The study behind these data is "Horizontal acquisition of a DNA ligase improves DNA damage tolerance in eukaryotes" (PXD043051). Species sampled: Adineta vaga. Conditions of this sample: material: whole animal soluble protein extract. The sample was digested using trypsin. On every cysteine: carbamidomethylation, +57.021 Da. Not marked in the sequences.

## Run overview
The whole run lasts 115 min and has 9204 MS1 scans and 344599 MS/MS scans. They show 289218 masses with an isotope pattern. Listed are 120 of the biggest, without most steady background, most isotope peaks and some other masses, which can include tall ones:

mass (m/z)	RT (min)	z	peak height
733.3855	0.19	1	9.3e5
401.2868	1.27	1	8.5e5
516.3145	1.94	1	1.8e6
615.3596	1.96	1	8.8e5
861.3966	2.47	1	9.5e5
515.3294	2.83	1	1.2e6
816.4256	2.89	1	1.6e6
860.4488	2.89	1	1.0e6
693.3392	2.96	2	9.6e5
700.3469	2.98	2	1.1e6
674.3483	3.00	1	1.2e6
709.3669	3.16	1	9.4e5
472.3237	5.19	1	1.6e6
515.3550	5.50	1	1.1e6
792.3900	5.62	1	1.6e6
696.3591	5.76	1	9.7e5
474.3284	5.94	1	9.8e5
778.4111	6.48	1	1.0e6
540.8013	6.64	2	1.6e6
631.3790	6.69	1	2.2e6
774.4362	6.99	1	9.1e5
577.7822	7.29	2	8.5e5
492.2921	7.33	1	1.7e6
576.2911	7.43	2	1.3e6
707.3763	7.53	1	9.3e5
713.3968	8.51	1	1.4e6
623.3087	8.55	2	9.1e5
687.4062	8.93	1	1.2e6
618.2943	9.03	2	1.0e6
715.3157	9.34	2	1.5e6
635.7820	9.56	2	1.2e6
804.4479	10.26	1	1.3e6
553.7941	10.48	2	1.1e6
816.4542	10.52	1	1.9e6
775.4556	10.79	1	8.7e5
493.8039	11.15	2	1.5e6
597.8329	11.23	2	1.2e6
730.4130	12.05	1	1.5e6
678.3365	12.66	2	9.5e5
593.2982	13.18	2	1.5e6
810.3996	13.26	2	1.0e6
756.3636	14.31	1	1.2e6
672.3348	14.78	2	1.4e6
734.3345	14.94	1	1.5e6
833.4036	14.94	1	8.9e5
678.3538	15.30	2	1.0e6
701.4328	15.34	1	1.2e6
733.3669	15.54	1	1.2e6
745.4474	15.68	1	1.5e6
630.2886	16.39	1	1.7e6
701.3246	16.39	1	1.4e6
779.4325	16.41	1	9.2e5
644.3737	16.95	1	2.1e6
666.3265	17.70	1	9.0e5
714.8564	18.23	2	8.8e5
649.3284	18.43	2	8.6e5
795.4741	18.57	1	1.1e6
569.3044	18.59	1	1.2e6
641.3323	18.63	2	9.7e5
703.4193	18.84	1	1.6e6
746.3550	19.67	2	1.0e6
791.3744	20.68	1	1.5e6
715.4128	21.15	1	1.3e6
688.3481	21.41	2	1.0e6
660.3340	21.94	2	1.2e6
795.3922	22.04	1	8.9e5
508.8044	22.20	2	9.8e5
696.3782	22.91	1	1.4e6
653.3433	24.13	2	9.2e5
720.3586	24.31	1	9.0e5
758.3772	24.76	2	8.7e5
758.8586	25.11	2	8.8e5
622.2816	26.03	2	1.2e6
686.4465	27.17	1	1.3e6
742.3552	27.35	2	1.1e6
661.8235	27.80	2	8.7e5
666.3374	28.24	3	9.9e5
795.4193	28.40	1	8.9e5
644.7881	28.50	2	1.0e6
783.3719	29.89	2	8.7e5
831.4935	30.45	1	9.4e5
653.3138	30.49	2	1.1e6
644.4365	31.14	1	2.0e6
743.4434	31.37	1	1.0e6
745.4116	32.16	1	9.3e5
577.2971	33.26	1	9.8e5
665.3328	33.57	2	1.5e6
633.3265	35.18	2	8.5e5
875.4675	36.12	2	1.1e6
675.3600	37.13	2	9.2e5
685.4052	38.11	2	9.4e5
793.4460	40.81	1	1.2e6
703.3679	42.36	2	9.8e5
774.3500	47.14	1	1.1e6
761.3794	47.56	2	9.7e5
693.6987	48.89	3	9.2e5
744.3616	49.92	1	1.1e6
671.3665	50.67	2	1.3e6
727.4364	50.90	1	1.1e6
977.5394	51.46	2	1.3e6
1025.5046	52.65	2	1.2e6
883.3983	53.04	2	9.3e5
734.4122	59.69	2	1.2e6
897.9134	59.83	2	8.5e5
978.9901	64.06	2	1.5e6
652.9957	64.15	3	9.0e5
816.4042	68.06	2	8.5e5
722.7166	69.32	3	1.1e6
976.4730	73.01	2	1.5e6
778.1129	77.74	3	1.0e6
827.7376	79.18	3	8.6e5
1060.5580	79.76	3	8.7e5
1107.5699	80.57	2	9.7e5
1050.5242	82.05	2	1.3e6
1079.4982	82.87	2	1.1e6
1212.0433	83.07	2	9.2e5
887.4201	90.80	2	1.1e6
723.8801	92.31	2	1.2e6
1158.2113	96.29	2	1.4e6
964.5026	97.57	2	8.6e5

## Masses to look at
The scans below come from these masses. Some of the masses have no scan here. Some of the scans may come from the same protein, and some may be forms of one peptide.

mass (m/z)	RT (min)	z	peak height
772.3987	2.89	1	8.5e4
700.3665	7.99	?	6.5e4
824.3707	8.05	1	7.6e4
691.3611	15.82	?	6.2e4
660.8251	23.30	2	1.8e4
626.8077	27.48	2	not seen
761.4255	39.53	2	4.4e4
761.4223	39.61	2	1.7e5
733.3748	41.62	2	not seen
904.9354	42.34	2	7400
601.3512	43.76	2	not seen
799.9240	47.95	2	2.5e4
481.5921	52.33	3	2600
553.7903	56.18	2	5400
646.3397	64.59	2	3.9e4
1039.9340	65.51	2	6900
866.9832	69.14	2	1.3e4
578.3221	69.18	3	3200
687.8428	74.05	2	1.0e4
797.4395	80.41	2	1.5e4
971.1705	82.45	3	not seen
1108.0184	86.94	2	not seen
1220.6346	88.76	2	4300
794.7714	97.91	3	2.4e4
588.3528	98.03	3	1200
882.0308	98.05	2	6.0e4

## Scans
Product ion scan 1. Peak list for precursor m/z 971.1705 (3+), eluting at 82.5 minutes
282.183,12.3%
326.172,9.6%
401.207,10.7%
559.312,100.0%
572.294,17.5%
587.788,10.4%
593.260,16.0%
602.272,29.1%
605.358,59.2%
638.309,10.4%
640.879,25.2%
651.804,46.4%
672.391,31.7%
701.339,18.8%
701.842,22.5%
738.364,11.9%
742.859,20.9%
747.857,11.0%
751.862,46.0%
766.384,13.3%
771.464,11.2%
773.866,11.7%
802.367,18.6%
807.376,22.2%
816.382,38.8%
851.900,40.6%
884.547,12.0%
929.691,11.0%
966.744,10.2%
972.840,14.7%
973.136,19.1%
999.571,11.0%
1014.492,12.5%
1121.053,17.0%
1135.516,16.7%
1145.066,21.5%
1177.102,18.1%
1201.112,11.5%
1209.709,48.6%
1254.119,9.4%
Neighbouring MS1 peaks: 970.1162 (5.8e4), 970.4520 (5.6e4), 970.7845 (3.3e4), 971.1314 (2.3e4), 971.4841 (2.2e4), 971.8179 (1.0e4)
Peak annotations:
559.312	y5
672.391	y6 +I
771.464	y7 +V
884.547	y8 +I
999.571	y9 +D
1209.709	y11 +PI
605.358	y11++
640.879	y12++ +A
816.382	b7
602.272	b10++ +CQV
651.804	b11++ +V
701.339	b12++ +V
751.862	b13++ +T
851.900	b15++ +EA
1014.492	b18++ +PID
1177.102	b21++ +IVI
593.260	b10-H2O++
742.859	b13-H2O++
807.376	b14-H2O++
282.183	API internal
326.172	PID internal
401.207	VTEA internal
701.842	b12++ isotope
Putative peptide: VEDKEQSCQVVVTEAPIDIVIPLSDK
Estimated confidence: fairly confident
Source protein: Ig-like domain-containing protein (EDS130_LOCUS40038, A0A815Q749, Adineta ricciae)

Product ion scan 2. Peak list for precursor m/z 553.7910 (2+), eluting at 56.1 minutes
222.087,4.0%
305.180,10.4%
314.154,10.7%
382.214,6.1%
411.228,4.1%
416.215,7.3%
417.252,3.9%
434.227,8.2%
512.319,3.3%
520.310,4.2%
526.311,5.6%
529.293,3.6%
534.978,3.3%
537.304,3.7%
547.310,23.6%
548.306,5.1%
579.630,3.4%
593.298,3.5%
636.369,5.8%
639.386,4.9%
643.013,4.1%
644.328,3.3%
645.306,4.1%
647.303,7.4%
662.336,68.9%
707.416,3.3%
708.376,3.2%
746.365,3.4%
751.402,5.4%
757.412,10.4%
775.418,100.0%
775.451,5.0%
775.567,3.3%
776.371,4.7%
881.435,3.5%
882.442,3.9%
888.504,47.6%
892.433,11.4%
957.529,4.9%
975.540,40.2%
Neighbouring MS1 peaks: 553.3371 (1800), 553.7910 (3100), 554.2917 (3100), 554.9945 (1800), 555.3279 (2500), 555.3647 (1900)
Peak annotations:
305.180	y3 +GTK
434.227	y4 +E
547.310	y5 +I
662.336	y6 +D
775.418	y7 +L
888.504	y8 +I
975.540	y9 +S
416.215	y4-H2O
529.293	y5-H2O
644.328	y6-H2O
645.306	y6-NH3
757.412	y7-H2O
957.529	y9-H2O
314.154	b3-H2O
Putative peptide: MSILDIEGTK
Estimated confidence: confident
Source protein: Uncharacterized protein (OKA104_LOCUS10668, A0A818SLE4, Adineta steineri)

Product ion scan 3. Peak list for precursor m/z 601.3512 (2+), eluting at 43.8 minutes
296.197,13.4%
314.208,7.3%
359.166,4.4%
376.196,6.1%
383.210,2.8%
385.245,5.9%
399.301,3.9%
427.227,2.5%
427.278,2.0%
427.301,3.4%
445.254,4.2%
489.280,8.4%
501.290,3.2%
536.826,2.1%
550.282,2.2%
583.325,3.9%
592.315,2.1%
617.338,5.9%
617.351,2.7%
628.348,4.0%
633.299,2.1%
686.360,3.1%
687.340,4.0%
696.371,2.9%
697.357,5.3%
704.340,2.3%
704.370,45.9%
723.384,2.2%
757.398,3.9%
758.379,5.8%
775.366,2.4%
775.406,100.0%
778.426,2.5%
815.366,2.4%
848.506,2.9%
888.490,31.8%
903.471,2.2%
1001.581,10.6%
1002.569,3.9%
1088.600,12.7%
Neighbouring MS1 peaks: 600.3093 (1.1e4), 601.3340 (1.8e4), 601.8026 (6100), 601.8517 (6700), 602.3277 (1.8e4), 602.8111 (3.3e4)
Peak annotations:
376.196	y3 +NSR
489.280	y4 +I
617.338	y5 +Q
704.370	y6 +S
775.406	y7 +A
888.490	y8 +I
1001.581	y9 +L
501.290	y9++
1088.600	y10 +S
314.208	b3 +LSL
359.166	y3-NH3
686.360	y6-H2O
687.340	y6-NH3
757.398	y7-H2O
758.379	y7-NH3
296.197	b3-H2O
385.245	SLIA internal
Putative peptide: LSLIASQINSR
Estimated confidence: confident
Source protein: Small-subunit processome Utp12 domain-containing protein (EDS130_LOCUS8732, A0A813Y663, Adineta ricciae)

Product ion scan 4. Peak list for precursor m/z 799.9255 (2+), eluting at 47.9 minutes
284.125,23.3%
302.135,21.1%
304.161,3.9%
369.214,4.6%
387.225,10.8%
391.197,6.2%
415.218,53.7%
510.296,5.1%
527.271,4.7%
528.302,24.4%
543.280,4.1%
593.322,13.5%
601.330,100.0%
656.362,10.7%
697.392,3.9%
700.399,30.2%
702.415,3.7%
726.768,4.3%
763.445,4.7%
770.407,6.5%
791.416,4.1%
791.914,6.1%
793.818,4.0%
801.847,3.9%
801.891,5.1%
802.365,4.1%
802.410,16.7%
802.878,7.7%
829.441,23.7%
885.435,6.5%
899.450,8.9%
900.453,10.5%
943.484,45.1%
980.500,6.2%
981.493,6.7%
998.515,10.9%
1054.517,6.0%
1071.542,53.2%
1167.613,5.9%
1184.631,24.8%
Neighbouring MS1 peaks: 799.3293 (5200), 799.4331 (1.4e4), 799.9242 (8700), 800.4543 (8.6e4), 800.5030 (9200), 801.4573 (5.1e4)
Peak annotations:
304.161	y2 +ER
391.197	y3 +S
601.330	y5 +PL
700.399	y6 +V
829.441	y7 +E
943.484	y8 +N
1071.542	y9 +Q
1184.631	y10 +I
302.135	b3 +ATE
415.218	b4 +I
528.302	b5 +I
656.362	b6 +Q
770.407	b7 +N
899.450	b8 +E
998.515	b9 +V
1054.517	y9-NH3
527.271	y9-H2O++
284.125	b3-H2O
510.296	b5-H2O
980.500	b9-H2O
981.493	b9-NH3
387.225	a4
791.416	p-NH3++
791.914	p-NH3++ isotope
Putative peptide: ATEIIQNEVPLSER
Estimated confidence: confident
Source protein: Small-subunit processome Utp12 domain-containing protein (EDS130_LOCUS8732, A0A813Y663, Adineta ricciae)

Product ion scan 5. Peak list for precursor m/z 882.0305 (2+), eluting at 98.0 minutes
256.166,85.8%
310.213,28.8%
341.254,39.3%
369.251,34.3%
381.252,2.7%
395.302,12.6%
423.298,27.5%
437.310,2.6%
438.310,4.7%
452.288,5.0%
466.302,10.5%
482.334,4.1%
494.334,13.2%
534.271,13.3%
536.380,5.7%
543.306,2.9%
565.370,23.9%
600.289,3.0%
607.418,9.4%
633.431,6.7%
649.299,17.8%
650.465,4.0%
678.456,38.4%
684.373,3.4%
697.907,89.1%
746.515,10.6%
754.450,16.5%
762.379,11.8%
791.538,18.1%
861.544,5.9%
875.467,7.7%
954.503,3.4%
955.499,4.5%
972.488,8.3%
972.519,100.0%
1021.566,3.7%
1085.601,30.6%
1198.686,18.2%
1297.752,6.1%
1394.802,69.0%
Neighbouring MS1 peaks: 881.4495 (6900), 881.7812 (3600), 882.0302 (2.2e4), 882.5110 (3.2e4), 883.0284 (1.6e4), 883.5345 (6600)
Peak annotations:
534.271	y4
649.299	y5 +D
762.379	y6 +I
875.467	y7 +L
972.519	y8 +P
1085.601	y9 +L
543.306	y9++
1198.686	y10 +L
1297.752	y11 +V
1394.802	y12 +P
697.907	y12++
754.450	y13++ +I
256.166	b3 +ALA
369.251	b4 +I
466.302	b5 +P
565.370	b6 +V
678.456	b7 +L
791.538	b8 +L
954.503	y8-H2O
955.499	y8-NH3
341.254	a4
438.310	a5
650.465	a7
310.213	IPV internal
381.252	AIPV internal
423.298	IPVL internal
437.310	LLPL internal
633.431	PVLLPL internal
Putative peptide: ALAIPVLLPLIDCLNK
Estimated confidence: confident
Source protein: Small-subunit processome Utp12 domain-containing protein (EDS130_LOCUS8732, A0A813Y663, Adineta ricciae)

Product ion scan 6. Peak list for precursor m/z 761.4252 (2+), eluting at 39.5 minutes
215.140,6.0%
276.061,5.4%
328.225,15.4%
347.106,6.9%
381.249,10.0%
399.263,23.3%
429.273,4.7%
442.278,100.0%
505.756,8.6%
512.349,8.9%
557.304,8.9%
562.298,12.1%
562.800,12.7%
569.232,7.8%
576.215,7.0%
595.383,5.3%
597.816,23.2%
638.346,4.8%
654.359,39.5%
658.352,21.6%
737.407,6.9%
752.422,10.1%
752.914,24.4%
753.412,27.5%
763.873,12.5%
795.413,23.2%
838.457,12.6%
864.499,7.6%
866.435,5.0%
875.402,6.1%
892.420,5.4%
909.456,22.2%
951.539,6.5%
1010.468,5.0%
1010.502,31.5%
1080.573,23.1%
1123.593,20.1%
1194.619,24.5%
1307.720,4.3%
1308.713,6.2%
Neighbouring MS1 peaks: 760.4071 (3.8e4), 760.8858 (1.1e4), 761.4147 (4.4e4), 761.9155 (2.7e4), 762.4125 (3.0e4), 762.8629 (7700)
Peak annotations: nothing assigned
Putative peptide: not identified

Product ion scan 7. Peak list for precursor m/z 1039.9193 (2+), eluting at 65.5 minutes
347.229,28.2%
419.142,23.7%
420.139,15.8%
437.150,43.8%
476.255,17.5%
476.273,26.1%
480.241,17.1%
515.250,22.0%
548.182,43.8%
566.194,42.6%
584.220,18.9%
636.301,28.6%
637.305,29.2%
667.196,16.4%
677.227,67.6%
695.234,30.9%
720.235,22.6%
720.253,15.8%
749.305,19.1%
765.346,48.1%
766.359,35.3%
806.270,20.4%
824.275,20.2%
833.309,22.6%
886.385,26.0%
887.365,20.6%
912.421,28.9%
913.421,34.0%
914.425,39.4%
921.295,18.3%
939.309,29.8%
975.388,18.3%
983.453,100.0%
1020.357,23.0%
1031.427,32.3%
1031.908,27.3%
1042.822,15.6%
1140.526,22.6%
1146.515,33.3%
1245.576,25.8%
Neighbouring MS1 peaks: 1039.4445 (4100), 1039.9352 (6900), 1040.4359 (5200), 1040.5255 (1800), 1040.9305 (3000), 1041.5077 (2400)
Peak annotations:
347.229	y3 +LSK
476.273	y4 +E
636.301	y5 +C
765.346	y6 +E
912.421	y7 +F
1140.526	y9 +VE
975.388	y15++
437.150	b3 +ECF
566.194	b4 +E
695.234	b5 +E
824.275	b6 +E
939.309	b7 +D
886.385	y14-H2O++
419.142	b3-H2O
548.182	b4-H2O
677.227	b5-H2O
806.270	b6-H2O
921.295	b7-H2O
1020.357	b8-H2O
Putative peptide: ECFEEEDVEFECELSK
Estimated confidence: confident
Source protein: Ig-like domain-containing protein (EDS130_LOCUS40038, A0A815Q749, Adineta ricciae)

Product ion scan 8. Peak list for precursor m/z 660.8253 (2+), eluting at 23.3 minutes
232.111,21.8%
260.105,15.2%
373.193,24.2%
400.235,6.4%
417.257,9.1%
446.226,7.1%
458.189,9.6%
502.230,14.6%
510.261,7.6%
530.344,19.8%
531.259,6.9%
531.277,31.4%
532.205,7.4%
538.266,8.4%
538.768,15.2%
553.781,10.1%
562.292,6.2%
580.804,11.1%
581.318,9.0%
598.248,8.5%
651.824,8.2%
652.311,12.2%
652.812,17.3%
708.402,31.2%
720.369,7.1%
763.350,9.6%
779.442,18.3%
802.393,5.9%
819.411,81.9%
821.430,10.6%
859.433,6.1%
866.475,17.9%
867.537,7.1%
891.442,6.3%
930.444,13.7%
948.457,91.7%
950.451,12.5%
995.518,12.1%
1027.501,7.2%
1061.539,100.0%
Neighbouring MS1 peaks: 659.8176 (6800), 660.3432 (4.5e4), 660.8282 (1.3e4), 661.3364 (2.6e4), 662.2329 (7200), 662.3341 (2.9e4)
Peak annotations:
417.257	y3 +NKR
530.344	y4 +L
819.411	y6 +CE
948.457	y7 +E
1061.539	y8 +L
531.277	y8++
580.804	y9++ +V
260.105	b2 +CV
373.193	b3 +L
502.230	b4 +E
400.235	y3-NH3
802.393	y6-NH3
930.444	y7-H2O
232.111	a2
651.824	p-H2O++
652.311	p-NH3++
532.205	LECE internal
652.812	p-NH3++ isotope
Putative peptide: CVLECELNKR
Estimated confidence: confident
Source protein: Ig-like domain-containing protein (EDS130_LOCUS40038, A0A815Q749, Adineta ricciae)

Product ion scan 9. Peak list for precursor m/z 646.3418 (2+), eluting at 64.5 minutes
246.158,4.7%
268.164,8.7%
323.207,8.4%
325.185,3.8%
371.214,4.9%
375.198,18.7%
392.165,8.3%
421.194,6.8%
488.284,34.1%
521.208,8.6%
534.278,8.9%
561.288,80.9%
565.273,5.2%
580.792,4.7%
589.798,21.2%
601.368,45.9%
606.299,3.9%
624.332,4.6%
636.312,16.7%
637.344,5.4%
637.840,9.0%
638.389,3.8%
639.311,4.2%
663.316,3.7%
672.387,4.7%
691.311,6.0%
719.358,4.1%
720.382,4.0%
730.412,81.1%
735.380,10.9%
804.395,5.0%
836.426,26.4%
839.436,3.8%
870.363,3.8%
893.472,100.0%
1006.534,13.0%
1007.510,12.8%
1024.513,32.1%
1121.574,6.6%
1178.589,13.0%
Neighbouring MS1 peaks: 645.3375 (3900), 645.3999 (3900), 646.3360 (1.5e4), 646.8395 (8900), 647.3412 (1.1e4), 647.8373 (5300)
Peak annotations:
246.158	y2 +AR
375.198	y3 +E
488.284	y4 +I
601.368	y5 +L
730.412	y6 +E
893.472	y7 +Y
1024.513	y8 +M
1121.574	y9 +P
561.288	y9++
1178.589	y10 +G
589.798	y10++
268.164	b3 +LGP
691.311	b6 +MYE
804.395	b7 +L
580.792	y10-H2O++
663.316	a6
637.344	p-H2O++
392.165	PMY internal
521.208	PMYE internal
Putative peptide: LGPMYELIEAR
Estimated confidence: confident
Source protein: Small-subunit processome Utp12 domain-containing protein (EDS130_LOCUS8732, A0A813Y663, Adineta ricciae)

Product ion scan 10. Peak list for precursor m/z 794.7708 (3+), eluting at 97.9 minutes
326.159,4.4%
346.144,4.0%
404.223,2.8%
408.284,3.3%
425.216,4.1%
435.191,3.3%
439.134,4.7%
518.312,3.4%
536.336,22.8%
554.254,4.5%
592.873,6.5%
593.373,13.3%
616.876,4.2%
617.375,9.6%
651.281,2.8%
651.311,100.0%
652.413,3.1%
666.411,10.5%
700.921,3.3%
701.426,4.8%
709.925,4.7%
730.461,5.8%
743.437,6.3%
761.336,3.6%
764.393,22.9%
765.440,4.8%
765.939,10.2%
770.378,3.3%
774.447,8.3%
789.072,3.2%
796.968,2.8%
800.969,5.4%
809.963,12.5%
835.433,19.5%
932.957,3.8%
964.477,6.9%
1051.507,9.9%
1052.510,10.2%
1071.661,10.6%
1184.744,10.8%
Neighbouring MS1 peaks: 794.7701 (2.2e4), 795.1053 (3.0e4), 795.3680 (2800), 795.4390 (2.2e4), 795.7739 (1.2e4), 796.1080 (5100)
Peak annotations: nothing assigned
Putative peptide: unknown

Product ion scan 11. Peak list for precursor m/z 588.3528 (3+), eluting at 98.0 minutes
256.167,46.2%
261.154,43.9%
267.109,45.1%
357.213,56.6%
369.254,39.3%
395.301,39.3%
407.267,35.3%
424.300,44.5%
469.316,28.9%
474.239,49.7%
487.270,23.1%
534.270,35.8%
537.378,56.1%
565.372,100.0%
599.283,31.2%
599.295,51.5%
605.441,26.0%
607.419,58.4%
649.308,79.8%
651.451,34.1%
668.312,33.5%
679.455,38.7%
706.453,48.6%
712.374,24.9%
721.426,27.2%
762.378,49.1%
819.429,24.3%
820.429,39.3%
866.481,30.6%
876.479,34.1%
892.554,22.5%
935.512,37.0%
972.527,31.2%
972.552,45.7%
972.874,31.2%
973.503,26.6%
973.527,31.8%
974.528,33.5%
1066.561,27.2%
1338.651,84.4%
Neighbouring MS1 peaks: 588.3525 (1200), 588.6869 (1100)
The same neutral mass as scan 5, at another charge and at about the same time. Recurring here: scan 5's b3, b4, b6, y4, y5, y6 and y8.
Peak annotations:
261.154	y2 +NK
534.270	y4 +CL
649.308	y5 +D
762.378	y6 +I
972.527	y8 +PL
256.167	b3 +ALA
369.254	b4 +I
565.372	b6 +PV
357.213	y3-NH3
537.378	a6
599.283	PLIDC internal
712.374	PLIDCL internal
Putative peptide: ALAIPVLLPLIDCLNK
Estimated confidence: confident
Source protein: Small-subunit processome Utp12 domain-containing protein (EDS130_LOCUS8732, A0A813Y663, Adineta ricciae)

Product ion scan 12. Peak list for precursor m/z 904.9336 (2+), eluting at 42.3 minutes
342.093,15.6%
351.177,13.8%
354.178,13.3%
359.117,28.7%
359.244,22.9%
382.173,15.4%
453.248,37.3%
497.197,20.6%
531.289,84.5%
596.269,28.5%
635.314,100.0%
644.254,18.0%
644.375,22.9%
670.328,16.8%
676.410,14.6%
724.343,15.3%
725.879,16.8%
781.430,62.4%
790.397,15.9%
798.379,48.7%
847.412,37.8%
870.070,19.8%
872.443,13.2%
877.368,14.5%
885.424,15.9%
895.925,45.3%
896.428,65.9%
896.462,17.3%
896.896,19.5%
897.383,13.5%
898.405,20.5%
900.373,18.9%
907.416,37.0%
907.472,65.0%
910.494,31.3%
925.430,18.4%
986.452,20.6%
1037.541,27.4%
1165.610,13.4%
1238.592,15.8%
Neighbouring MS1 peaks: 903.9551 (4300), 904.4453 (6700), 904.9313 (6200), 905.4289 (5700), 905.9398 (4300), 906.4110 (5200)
Peak annotations:
359.244	y3 +ALR
531.289	y5 +GD
644.375	y6 +L
781.430	y7 +H
1037.541	y10 +GAQ
790.397	y15++
847.412	y16++ +N
900.373	b9
895.925	p-H2O++
896.428	p-NH3++
359.117	GDEG internal
Putative peptide: DNQIGDEGAQHLGDALR
Estimated confidence: confident
Source protein: Uncharacterized protein (IZO911_LOCUS535, A0A813M8X5, Adineta steineri)

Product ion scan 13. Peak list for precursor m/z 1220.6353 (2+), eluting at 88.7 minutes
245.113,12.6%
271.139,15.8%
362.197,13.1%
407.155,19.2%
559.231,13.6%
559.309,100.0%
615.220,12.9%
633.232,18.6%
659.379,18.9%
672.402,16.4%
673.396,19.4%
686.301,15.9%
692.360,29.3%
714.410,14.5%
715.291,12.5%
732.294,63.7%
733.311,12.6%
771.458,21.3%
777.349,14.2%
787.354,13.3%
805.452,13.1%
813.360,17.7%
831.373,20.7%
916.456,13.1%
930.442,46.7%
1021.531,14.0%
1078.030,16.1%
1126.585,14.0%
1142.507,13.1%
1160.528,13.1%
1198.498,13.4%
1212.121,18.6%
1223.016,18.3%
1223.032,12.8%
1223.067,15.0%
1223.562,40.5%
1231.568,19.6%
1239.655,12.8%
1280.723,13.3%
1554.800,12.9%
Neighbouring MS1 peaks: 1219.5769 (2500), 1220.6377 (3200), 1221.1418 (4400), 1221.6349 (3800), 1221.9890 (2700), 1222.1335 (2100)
Relative to scan 1, the neutral mass is about 471.23 Da lighter. The peaks in common include scan 1's y5, y6 and y7.
Peak annotations:
559.309	y5
672.402	y6 +I
771.458	y7 +V
1280.723	y12
805.452	y15++ +VTE
633.232	b5
732.294	b6 +V
831.373	b7 +V
930.442	b8 +V
1160.528	b10 +TE
1231.568	b11 +A
245.113	y2-NH3
615.220	b5-H2O
813.360	b7-H2O
1142.507	b10-H2O
1212.121	p-NH3++
Putative peptide: EQSCQVVVTEAPIDIVIPLSDK
Estimated confidence: fairly confident
Source protein: Ig-like domain-containing protein (EDS130_LOCUS40038, A0A815Q749, Adineta ricciae)

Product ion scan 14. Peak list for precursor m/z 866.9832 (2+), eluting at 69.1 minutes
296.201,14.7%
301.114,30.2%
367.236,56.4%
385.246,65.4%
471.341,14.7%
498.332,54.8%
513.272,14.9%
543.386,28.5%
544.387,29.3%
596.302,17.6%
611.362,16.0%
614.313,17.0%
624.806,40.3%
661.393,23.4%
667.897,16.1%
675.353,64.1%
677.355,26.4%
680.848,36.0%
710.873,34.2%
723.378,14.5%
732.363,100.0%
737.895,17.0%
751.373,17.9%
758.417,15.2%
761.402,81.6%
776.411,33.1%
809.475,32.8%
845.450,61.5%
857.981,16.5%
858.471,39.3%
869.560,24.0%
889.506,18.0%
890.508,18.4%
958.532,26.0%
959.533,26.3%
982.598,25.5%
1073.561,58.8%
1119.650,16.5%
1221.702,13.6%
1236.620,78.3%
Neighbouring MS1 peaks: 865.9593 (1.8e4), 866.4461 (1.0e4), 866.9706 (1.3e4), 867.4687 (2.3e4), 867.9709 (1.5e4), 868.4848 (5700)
Peak annotations: nothing assigned
Putative peptide: no peptide assigned

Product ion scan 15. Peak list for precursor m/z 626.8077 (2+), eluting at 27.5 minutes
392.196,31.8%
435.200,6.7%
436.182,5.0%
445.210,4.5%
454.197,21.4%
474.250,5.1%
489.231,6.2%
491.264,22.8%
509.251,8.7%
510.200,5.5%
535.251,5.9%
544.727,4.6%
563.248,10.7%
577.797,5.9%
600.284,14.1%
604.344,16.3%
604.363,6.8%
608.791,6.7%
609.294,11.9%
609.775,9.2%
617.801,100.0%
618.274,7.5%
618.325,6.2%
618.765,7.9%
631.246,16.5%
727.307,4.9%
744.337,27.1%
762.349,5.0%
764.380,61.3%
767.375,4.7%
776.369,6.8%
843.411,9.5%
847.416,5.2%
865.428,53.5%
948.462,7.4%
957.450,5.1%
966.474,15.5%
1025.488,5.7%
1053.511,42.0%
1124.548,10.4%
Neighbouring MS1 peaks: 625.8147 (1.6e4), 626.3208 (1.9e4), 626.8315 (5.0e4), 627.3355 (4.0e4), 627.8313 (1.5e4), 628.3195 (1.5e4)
Peak annotations:
392.196	y3 +NMK
491.264	y4 +V
604.344	y5 +I
764.380	y6 +C
865.428	y7 +T
966.474	y8 +T
1053.511	y9 +S
1124.548	y10 +A
489.231	b5
762.349	b7 +CI
847.416	y7-H2O
948.462	y8-H2O
631.246	b6-H2O
744.337	b7-H2O
843.411	b8-H2O
957.450	b9-H2O
617.801	p-H2O++
Putative peptide: QASTTCIVNMK
Estimated confidence: confident
Source protein: Ig-like domain-containing protein (EDS130_LOCUS40038, A0A815Q749, Adineta ricciae)

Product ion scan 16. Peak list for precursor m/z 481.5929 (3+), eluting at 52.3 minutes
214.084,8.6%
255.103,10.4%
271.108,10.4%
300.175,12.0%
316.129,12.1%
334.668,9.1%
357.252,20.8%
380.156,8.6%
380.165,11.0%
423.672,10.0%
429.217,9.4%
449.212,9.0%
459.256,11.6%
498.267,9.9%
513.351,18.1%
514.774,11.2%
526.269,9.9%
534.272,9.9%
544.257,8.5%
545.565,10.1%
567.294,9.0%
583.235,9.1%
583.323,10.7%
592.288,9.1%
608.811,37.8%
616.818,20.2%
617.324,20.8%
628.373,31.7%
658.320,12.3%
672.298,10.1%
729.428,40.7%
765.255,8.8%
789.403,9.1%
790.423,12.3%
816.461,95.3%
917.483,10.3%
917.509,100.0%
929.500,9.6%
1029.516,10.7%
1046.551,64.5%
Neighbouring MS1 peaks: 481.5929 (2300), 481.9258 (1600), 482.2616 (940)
Peak annotations:
357.252	y3 +PLK
513.351	y4 +R
628.373	y5 +D
729.428	y6 +T
816.461	y7 +S
917.509	y8 +T
459.256	y8++
1046.551	y9 +E
616.818	y10++ +W
526.269	b4
592.288	b10++
1029.516	y9-NH3
514.774	y9-H2O++
316.129	WE internal
429.217	IWE internal
617.324	y10++ isotope
Putative peptide: PIWETSTDRPLK
Estimated confidence: confident
Source protein: Tetratricopeptide repeat protein 38 (IZO911_LOCUS41194, A0A819BZR3, Adineta steineri)

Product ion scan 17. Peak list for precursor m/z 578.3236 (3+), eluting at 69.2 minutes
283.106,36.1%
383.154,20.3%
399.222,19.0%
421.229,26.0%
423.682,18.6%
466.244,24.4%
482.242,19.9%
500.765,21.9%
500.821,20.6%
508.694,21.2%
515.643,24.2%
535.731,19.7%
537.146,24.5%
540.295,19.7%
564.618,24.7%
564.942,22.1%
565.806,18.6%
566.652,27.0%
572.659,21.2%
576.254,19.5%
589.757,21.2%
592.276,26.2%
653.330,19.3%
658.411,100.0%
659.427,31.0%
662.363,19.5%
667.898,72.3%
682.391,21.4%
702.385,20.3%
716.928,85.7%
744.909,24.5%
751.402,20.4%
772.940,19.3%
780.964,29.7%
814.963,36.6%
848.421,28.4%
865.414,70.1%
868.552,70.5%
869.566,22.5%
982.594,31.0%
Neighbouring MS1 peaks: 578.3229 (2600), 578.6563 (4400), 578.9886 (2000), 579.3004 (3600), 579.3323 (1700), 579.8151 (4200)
Peak annotations: nothing assigned
Putative peptide: no peptide assigned

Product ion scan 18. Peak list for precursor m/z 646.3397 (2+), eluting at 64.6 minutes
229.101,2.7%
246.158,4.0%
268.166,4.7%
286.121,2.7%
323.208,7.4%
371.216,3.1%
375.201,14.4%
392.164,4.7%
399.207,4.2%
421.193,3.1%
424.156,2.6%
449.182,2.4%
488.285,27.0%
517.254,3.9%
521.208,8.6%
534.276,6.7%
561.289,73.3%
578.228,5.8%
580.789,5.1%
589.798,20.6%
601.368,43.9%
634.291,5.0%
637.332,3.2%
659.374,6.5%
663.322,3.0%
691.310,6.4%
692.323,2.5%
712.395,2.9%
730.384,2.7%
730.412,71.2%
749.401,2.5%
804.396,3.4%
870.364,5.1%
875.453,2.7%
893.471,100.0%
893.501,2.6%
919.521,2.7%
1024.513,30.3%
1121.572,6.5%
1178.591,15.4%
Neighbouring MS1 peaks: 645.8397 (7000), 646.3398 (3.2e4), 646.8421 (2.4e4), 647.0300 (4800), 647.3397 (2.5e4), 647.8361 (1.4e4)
Same precursor as scan 9 and at about the same time. Shared peaks include scan 9's y5, y6, y7, y8, y9, y9++, y10 and y10++.
Peak annotations:
246.158	y2 +AR
375.201	y3 +E
488.285	y4 +I
601.368	y5 +L
730.412	y6 +E
893.471	y7 +Y
1024.513	y8 +M
1121.572	y9 +P
561.289	y9++
1178.591	y10 +G
589.798	y10++
268.166	b3 +LGP
399.207	b4 +M
691.310	b6 +YE
804.396	b7 +L
712.395	y6-H2O
875.453	y7-H2O
580.789	y10-H2O++
663.322	a6
637.332	p-H2O++
229.101	PM internal
286.121	GPM internal
392.164	PMY internal
424.156	MYE internal
521.208	PMYE internal
634.291	PMYEL internal
Putative peptide: LGPMYELIEAR
Estimated confidence: confident
Source protein: Small-subunit processome Utp12 domain-containing protein (EDS130_LOCUS8732, A0A813Y663, Adineta ricciae)

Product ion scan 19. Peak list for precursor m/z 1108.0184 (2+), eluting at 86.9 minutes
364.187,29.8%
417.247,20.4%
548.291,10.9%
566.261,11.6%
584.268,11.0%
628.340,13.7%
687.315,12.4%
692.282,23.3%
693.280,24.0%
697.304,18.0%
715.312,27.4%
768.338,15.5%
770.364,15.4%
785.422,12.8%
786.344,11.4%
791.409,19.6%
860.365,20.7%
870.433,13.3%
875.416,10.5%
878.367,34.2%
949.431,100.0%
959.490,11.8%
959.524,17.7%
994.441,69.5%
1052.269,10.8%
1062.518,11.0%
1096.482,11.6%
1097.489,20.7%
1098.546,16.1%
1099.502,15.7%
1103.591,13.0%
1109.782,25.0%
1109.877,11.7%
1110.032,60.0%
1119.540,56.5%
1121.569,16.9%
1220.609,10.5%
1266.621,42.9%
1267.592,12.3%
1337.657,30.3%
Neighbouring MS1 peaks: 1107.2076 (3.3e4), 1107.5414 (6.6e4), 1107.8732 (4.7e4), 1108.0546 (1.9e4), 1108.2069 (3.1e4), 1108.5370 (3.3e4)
Peak annotations:
417.247	y3 +IER
548.291	y4 +M
1062.518	y9
1119.540	y10 +G
1266.621	y11 +F
1337.657	y12 +A
364.187	b3 +SYL
584.268	b5 +YG
715.312	b6 +M
878.367	b7 +Y
949.431	b8 +A
1096.482	b9 +F
566.261	b5-H2O
697.304	b6-H2O
860.365	b7-H2O
687.315	a6
1099.502	p-NH3++
Putative peptide: SYLYGMYAFGLGETNMIER
Estimated confidence: confident
Source protein: Tetratricopeptide repeat protein 38 (IZO911_LOCUS41194, A0A819BZR3, Adineta steineri)

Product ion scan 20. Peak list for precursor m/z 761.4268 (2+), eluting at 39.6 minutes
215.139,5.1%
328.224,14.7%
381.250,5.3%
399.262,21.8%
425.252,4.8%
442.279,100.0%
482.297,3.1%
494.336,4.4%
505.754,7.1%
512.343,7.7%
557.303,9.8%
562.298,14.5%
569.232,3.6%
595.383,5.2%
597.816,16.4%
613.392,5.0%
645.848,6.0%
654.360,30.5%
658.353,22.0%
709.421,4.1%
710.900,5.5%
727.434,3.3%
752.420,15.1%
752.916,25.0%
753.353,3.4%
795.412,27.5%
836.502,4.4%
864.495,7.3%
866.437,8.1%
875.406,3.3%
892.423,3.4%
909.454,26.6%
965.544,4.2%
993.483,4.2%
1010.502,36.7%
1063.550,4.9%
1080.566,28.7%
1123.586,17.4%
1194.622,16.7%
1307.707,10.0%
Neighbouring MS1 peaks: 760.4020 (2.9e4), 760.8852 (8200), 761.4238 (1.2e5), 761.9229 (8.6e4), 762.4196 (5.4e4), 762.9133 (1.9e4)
Peak annotations: nothing assigned
Putative peptide: not identified

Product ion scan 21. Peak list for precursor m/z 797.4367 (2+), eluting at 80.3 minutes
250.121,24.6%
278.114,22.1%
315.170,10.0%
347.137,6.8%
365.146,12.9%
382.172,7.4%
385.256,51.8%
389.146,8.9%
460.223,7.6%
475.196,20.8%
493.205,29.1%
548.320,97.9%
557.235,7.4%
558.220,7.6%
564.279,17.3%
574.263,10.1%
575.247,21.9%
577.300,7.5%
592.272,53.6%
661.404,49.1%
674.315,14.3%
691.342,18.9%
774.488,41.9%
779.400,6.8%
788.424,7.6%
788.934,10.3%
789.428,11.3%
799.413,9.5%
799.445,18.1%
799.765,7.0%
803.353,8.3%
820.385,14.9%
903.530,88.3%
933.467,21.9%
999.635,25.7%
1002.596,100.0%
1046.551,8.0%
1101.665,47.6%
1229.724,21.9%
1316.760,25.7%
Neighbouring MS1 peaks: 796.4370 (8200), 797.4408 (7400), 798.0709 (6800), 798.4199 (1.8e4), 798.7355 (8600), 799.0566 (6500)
Peak annotations:
385.256	y3 +PIR
548.320	y4 +Y
661.404	y5 +L
774.488	y6 +L
903.530	y7 +E
1002.596	y8 +V
1101.665	y9 +V
1229.724	y10 +Q
1316.760	y11 +S
278.114	b2 +NY
365.146	b3 +S
493.205	b4 +Q
592.272	b5 +V
691.342	b6 +V
820.385	b7 +E
933.467	b8 +L
1046.551	b9 +L
347.137	b3-H2O
475.196	b4-H2O
574.263	b5-H2O
575.247	b5-NH3
674.315	b6-NH3
803.353	b7-NH3
250.121	a2
564.279	a5
788.424	p-H2O++
Putative peptide: NYSQVVELLYPIR
Estimated confidence: confident
Source protein: Tetratricopeptide repeat protein 38 (IZO911_LOCUS41194, A0A819BZR3, Adineta steineri)

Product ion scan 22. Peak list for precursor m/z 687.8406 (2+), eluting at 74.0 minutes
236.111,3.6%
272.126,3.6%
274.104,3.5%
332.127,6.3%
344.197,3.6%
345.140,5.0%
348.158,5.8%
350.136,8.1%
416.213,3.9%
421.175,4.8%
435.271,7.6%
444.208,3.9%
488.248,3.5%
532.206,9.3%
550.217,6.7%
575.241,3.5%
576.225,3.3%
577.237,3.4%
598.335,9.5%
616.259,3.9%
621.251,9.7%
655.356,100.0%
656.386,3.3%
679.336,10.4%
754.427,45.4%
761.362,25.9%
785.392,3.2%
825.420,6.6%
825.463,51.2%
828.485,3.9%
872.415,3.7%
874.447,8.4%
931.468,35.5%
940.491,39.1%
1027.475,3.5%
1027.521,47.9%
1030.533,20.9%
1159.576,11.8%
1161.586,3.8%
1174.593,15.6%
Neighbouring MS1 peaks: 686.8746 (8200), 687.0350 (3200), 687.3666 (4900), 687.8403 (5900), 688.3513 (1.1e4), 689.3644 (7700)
Peak annotations:
435.271	y3 +FIR
598.335	y4 +Y
655.356	y5 +G
754.427	y6 +V
825.463	y7 +A
940.491	y8 +D
1027.521	y9 +S
1174.593	y10 +F
348.158	b3 +AEF
550.217	b5 +SD
621.251	b6 +A
532.206	b5-H2O
274.104	SDA internal
332.127	FSD-H2O internal
350.136	FSD internal
421.175	FSDA internal
Putative peptide: AEFSDAVGYFIR
Estimated confidence: confident
Source protein: Metallo-beta-lactamase domain-containing protein (EDS130_LOCUS23539, A0A816F6E3, Adineta ricciae)

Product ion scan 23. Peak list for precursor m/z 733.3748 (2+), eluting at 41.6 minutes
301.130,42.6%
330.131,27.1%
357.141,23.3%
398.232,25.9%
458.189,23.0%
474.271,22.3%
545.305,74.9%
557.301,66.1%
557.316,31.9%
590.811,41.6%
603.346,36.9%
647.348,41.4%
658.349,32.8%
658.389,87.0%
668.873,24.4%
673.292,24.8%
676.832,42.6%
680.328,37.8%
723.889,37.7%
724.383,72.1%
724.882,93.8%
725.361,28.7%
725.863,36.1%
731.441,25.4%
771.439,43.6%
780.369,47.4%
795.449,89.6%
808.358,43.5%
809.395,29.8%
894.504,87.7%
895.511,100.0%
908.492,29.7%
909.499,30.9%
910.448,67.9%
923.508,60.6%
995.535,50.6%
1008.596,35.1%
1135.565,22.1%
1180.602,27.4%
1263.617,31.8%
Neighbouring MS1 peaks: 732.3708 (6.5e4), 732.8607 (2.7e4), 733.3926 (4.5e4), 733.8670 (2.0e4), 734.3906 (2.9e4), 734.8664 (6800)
Peak annotations: nothing assigned
Putative peptide: no peptide assigned

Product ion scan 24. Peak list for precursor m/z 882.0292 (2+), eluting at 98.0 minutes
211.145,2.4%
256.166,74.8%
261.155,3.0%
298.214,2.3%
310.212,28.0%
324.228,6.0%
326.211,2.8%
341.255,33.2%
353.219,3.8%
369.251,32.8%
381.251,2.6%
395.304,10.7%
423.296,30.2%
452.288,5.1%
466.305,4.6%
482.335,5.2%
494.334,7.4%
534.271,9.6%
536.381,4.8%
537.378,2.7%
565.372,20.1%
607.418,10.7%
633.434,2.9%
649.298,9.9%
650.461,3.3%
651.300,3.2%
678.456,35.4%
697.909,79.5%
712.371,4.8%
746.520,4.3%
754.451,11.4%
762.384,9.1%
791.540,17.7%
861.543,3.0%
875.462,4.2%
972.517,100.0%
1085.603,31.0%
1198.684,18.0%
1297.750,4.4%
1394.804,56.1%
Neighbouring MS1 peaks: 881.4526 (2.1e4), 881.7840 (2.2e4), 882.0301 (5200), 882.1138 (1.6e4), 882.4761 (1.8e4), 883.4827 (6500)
The same precursor as scan 5 and at about the same time. The peaks in common include scan 5's y7, y8, y9, y10, y11, y12, y12++ and y13++.
Peak annotations:
261.155	y2 +NK
534.271	y4 +CL
649.298	y5 +D
762.384	y6 +I
875.462	y7 +L
972.517	y8 +P
1085.603	y9 +L
1198.684	y10 +L
1297.750	y11 +V
1394.804	y12 +P
697.909	y12++
754.451	y13++ +I
256.166	b3 +ALA
369.251	b4 +I
466.305	b5 +P
565.372	b6 +V
678.456	b7 +L
791.540	b8 +L
341.255	a4
537.378	a6
650.461	a7
211.145	IP internal
298.214	LAI internal
310.212	IPV internal
324.228	LLP internal
381.251	AIPV internal
423.296	IPVL internal
633.434	PVLLPL internal
712.371	PLIDCL internal
Putative peptide: ALAIPVLLPLIDCLNK
Estimated confidence: confident
Source protein: Small-subunit processome Utp12 domain-containing protein (EDS130_LOCUS8732, A0A813Y663, Adineta ricciae)

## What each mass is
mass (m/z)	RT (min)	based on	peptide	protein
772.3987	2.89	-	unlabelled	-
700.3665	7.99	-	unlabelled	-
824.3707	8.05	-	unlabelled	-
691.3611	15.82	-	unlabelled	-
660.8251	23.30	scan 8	CVLECELNKR	Ig-like domain-containing protein (A0A815Q749)
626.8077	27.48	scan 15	QASTTCIVNMK	Ig-like domain-containing protein (A0A815Q749)
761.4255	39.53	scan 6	unlabelled	-
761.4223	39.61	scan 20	unlabelled	-
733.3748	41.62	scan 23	unlabelled	-
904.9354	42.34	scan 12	DNQIGDEGAQHLGDALR	Uncharacterized protein (A0A813M8X5)
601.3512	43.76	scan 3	LSLIASQINSR	Small-subunit processome Utp12 domain-containing protein (A0A813Y663)
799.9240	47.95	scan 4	ATEIIQNEVPLSER	Small-subunit processome Utp12 domain-containing protein (A0A813Y663)
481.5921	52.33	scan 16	PIWETSTDRPLK	Tetratricopeptide repeat protein 38 (A0A819BZR3)
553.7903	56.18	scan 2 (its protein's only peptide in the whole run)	MSILDIEGTK	Uncharacterized protein (A0A818SLE4) (rests on one peptide)
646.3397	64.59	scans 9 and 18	LGPMYELIEAR	Small-subunit processome Utp12 domain-containing protein (A0A813Y663)
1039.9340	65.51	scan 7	ECFEEEDVEFECELSK	Ig-like domain-containing protein (A0A815Q749)
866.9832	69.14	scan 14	unlabelled	-
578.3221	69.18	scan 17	unlabelled	-
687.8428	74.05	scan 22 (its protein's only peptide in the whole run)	AEFSDAVGYFIR	Metallo-beta-lactamase domain-containing protein (A0A816F6E3) (rests on one peptide)
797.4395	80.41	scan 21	NYSQVVELLYPIR	Tetratricopeptide repeat protein 38 (A0A819BZR3)
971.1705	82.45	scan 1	VEDKEQSCQVVVTEAPIDIVIPLSDK	Ig-like domain-containing protein (A0A815Q749)
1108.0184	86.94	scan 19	SYLYGMYAFGLGETNMIER	Tetratricopeptide repeat protein 38 (A0A819BZR3)
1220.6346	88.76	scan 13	EQSCQVVVTEAPIDIVIPLSDK	Ig-like domain-containing protein (A0A815Q749)
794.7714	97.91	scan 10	unlabelled	-
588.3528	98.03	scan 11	ALAIPVLLPLIDCLNK	Small-subunit processome Utp12 domain-containing protein (A0A813Y663)
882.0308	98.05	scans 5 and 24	ALAIPVLLPLIDCLNK	Small-subunit processome Utp12 domain-containing protein (A0A813Y663)

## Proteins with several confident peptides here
- Scans 1, 7, 8, 13 and 15: 5 peptides of Ig-like domain-containing protein (EDS130_LOCUS40038, A0A815Q749, Adineta ricciae). These scans cover residues 18205-18214, 18357-18367, 18448-18473 and 18574-18589 of its 18656 residues.
- Scans 3, 4, 5, 9, 11, 18 and 24: 4 peptides of Small-subunit processome Utp12 domain-containing protein (EDS130_LOCUS8732, A0A813Y663, Adineta ricciae). These scans cover residues 62-75, 136-151, 188-198 and 212-222 of its 326 residues.
- Scans 16, 19 and 21: 3 peptides of Tetratricopeptide repeat protein 38 (IZO911_LOCUS41194, A0A819BZR3, Adineta steineri). These scans cover residues 165-195 and 387-399 of its 464 residues.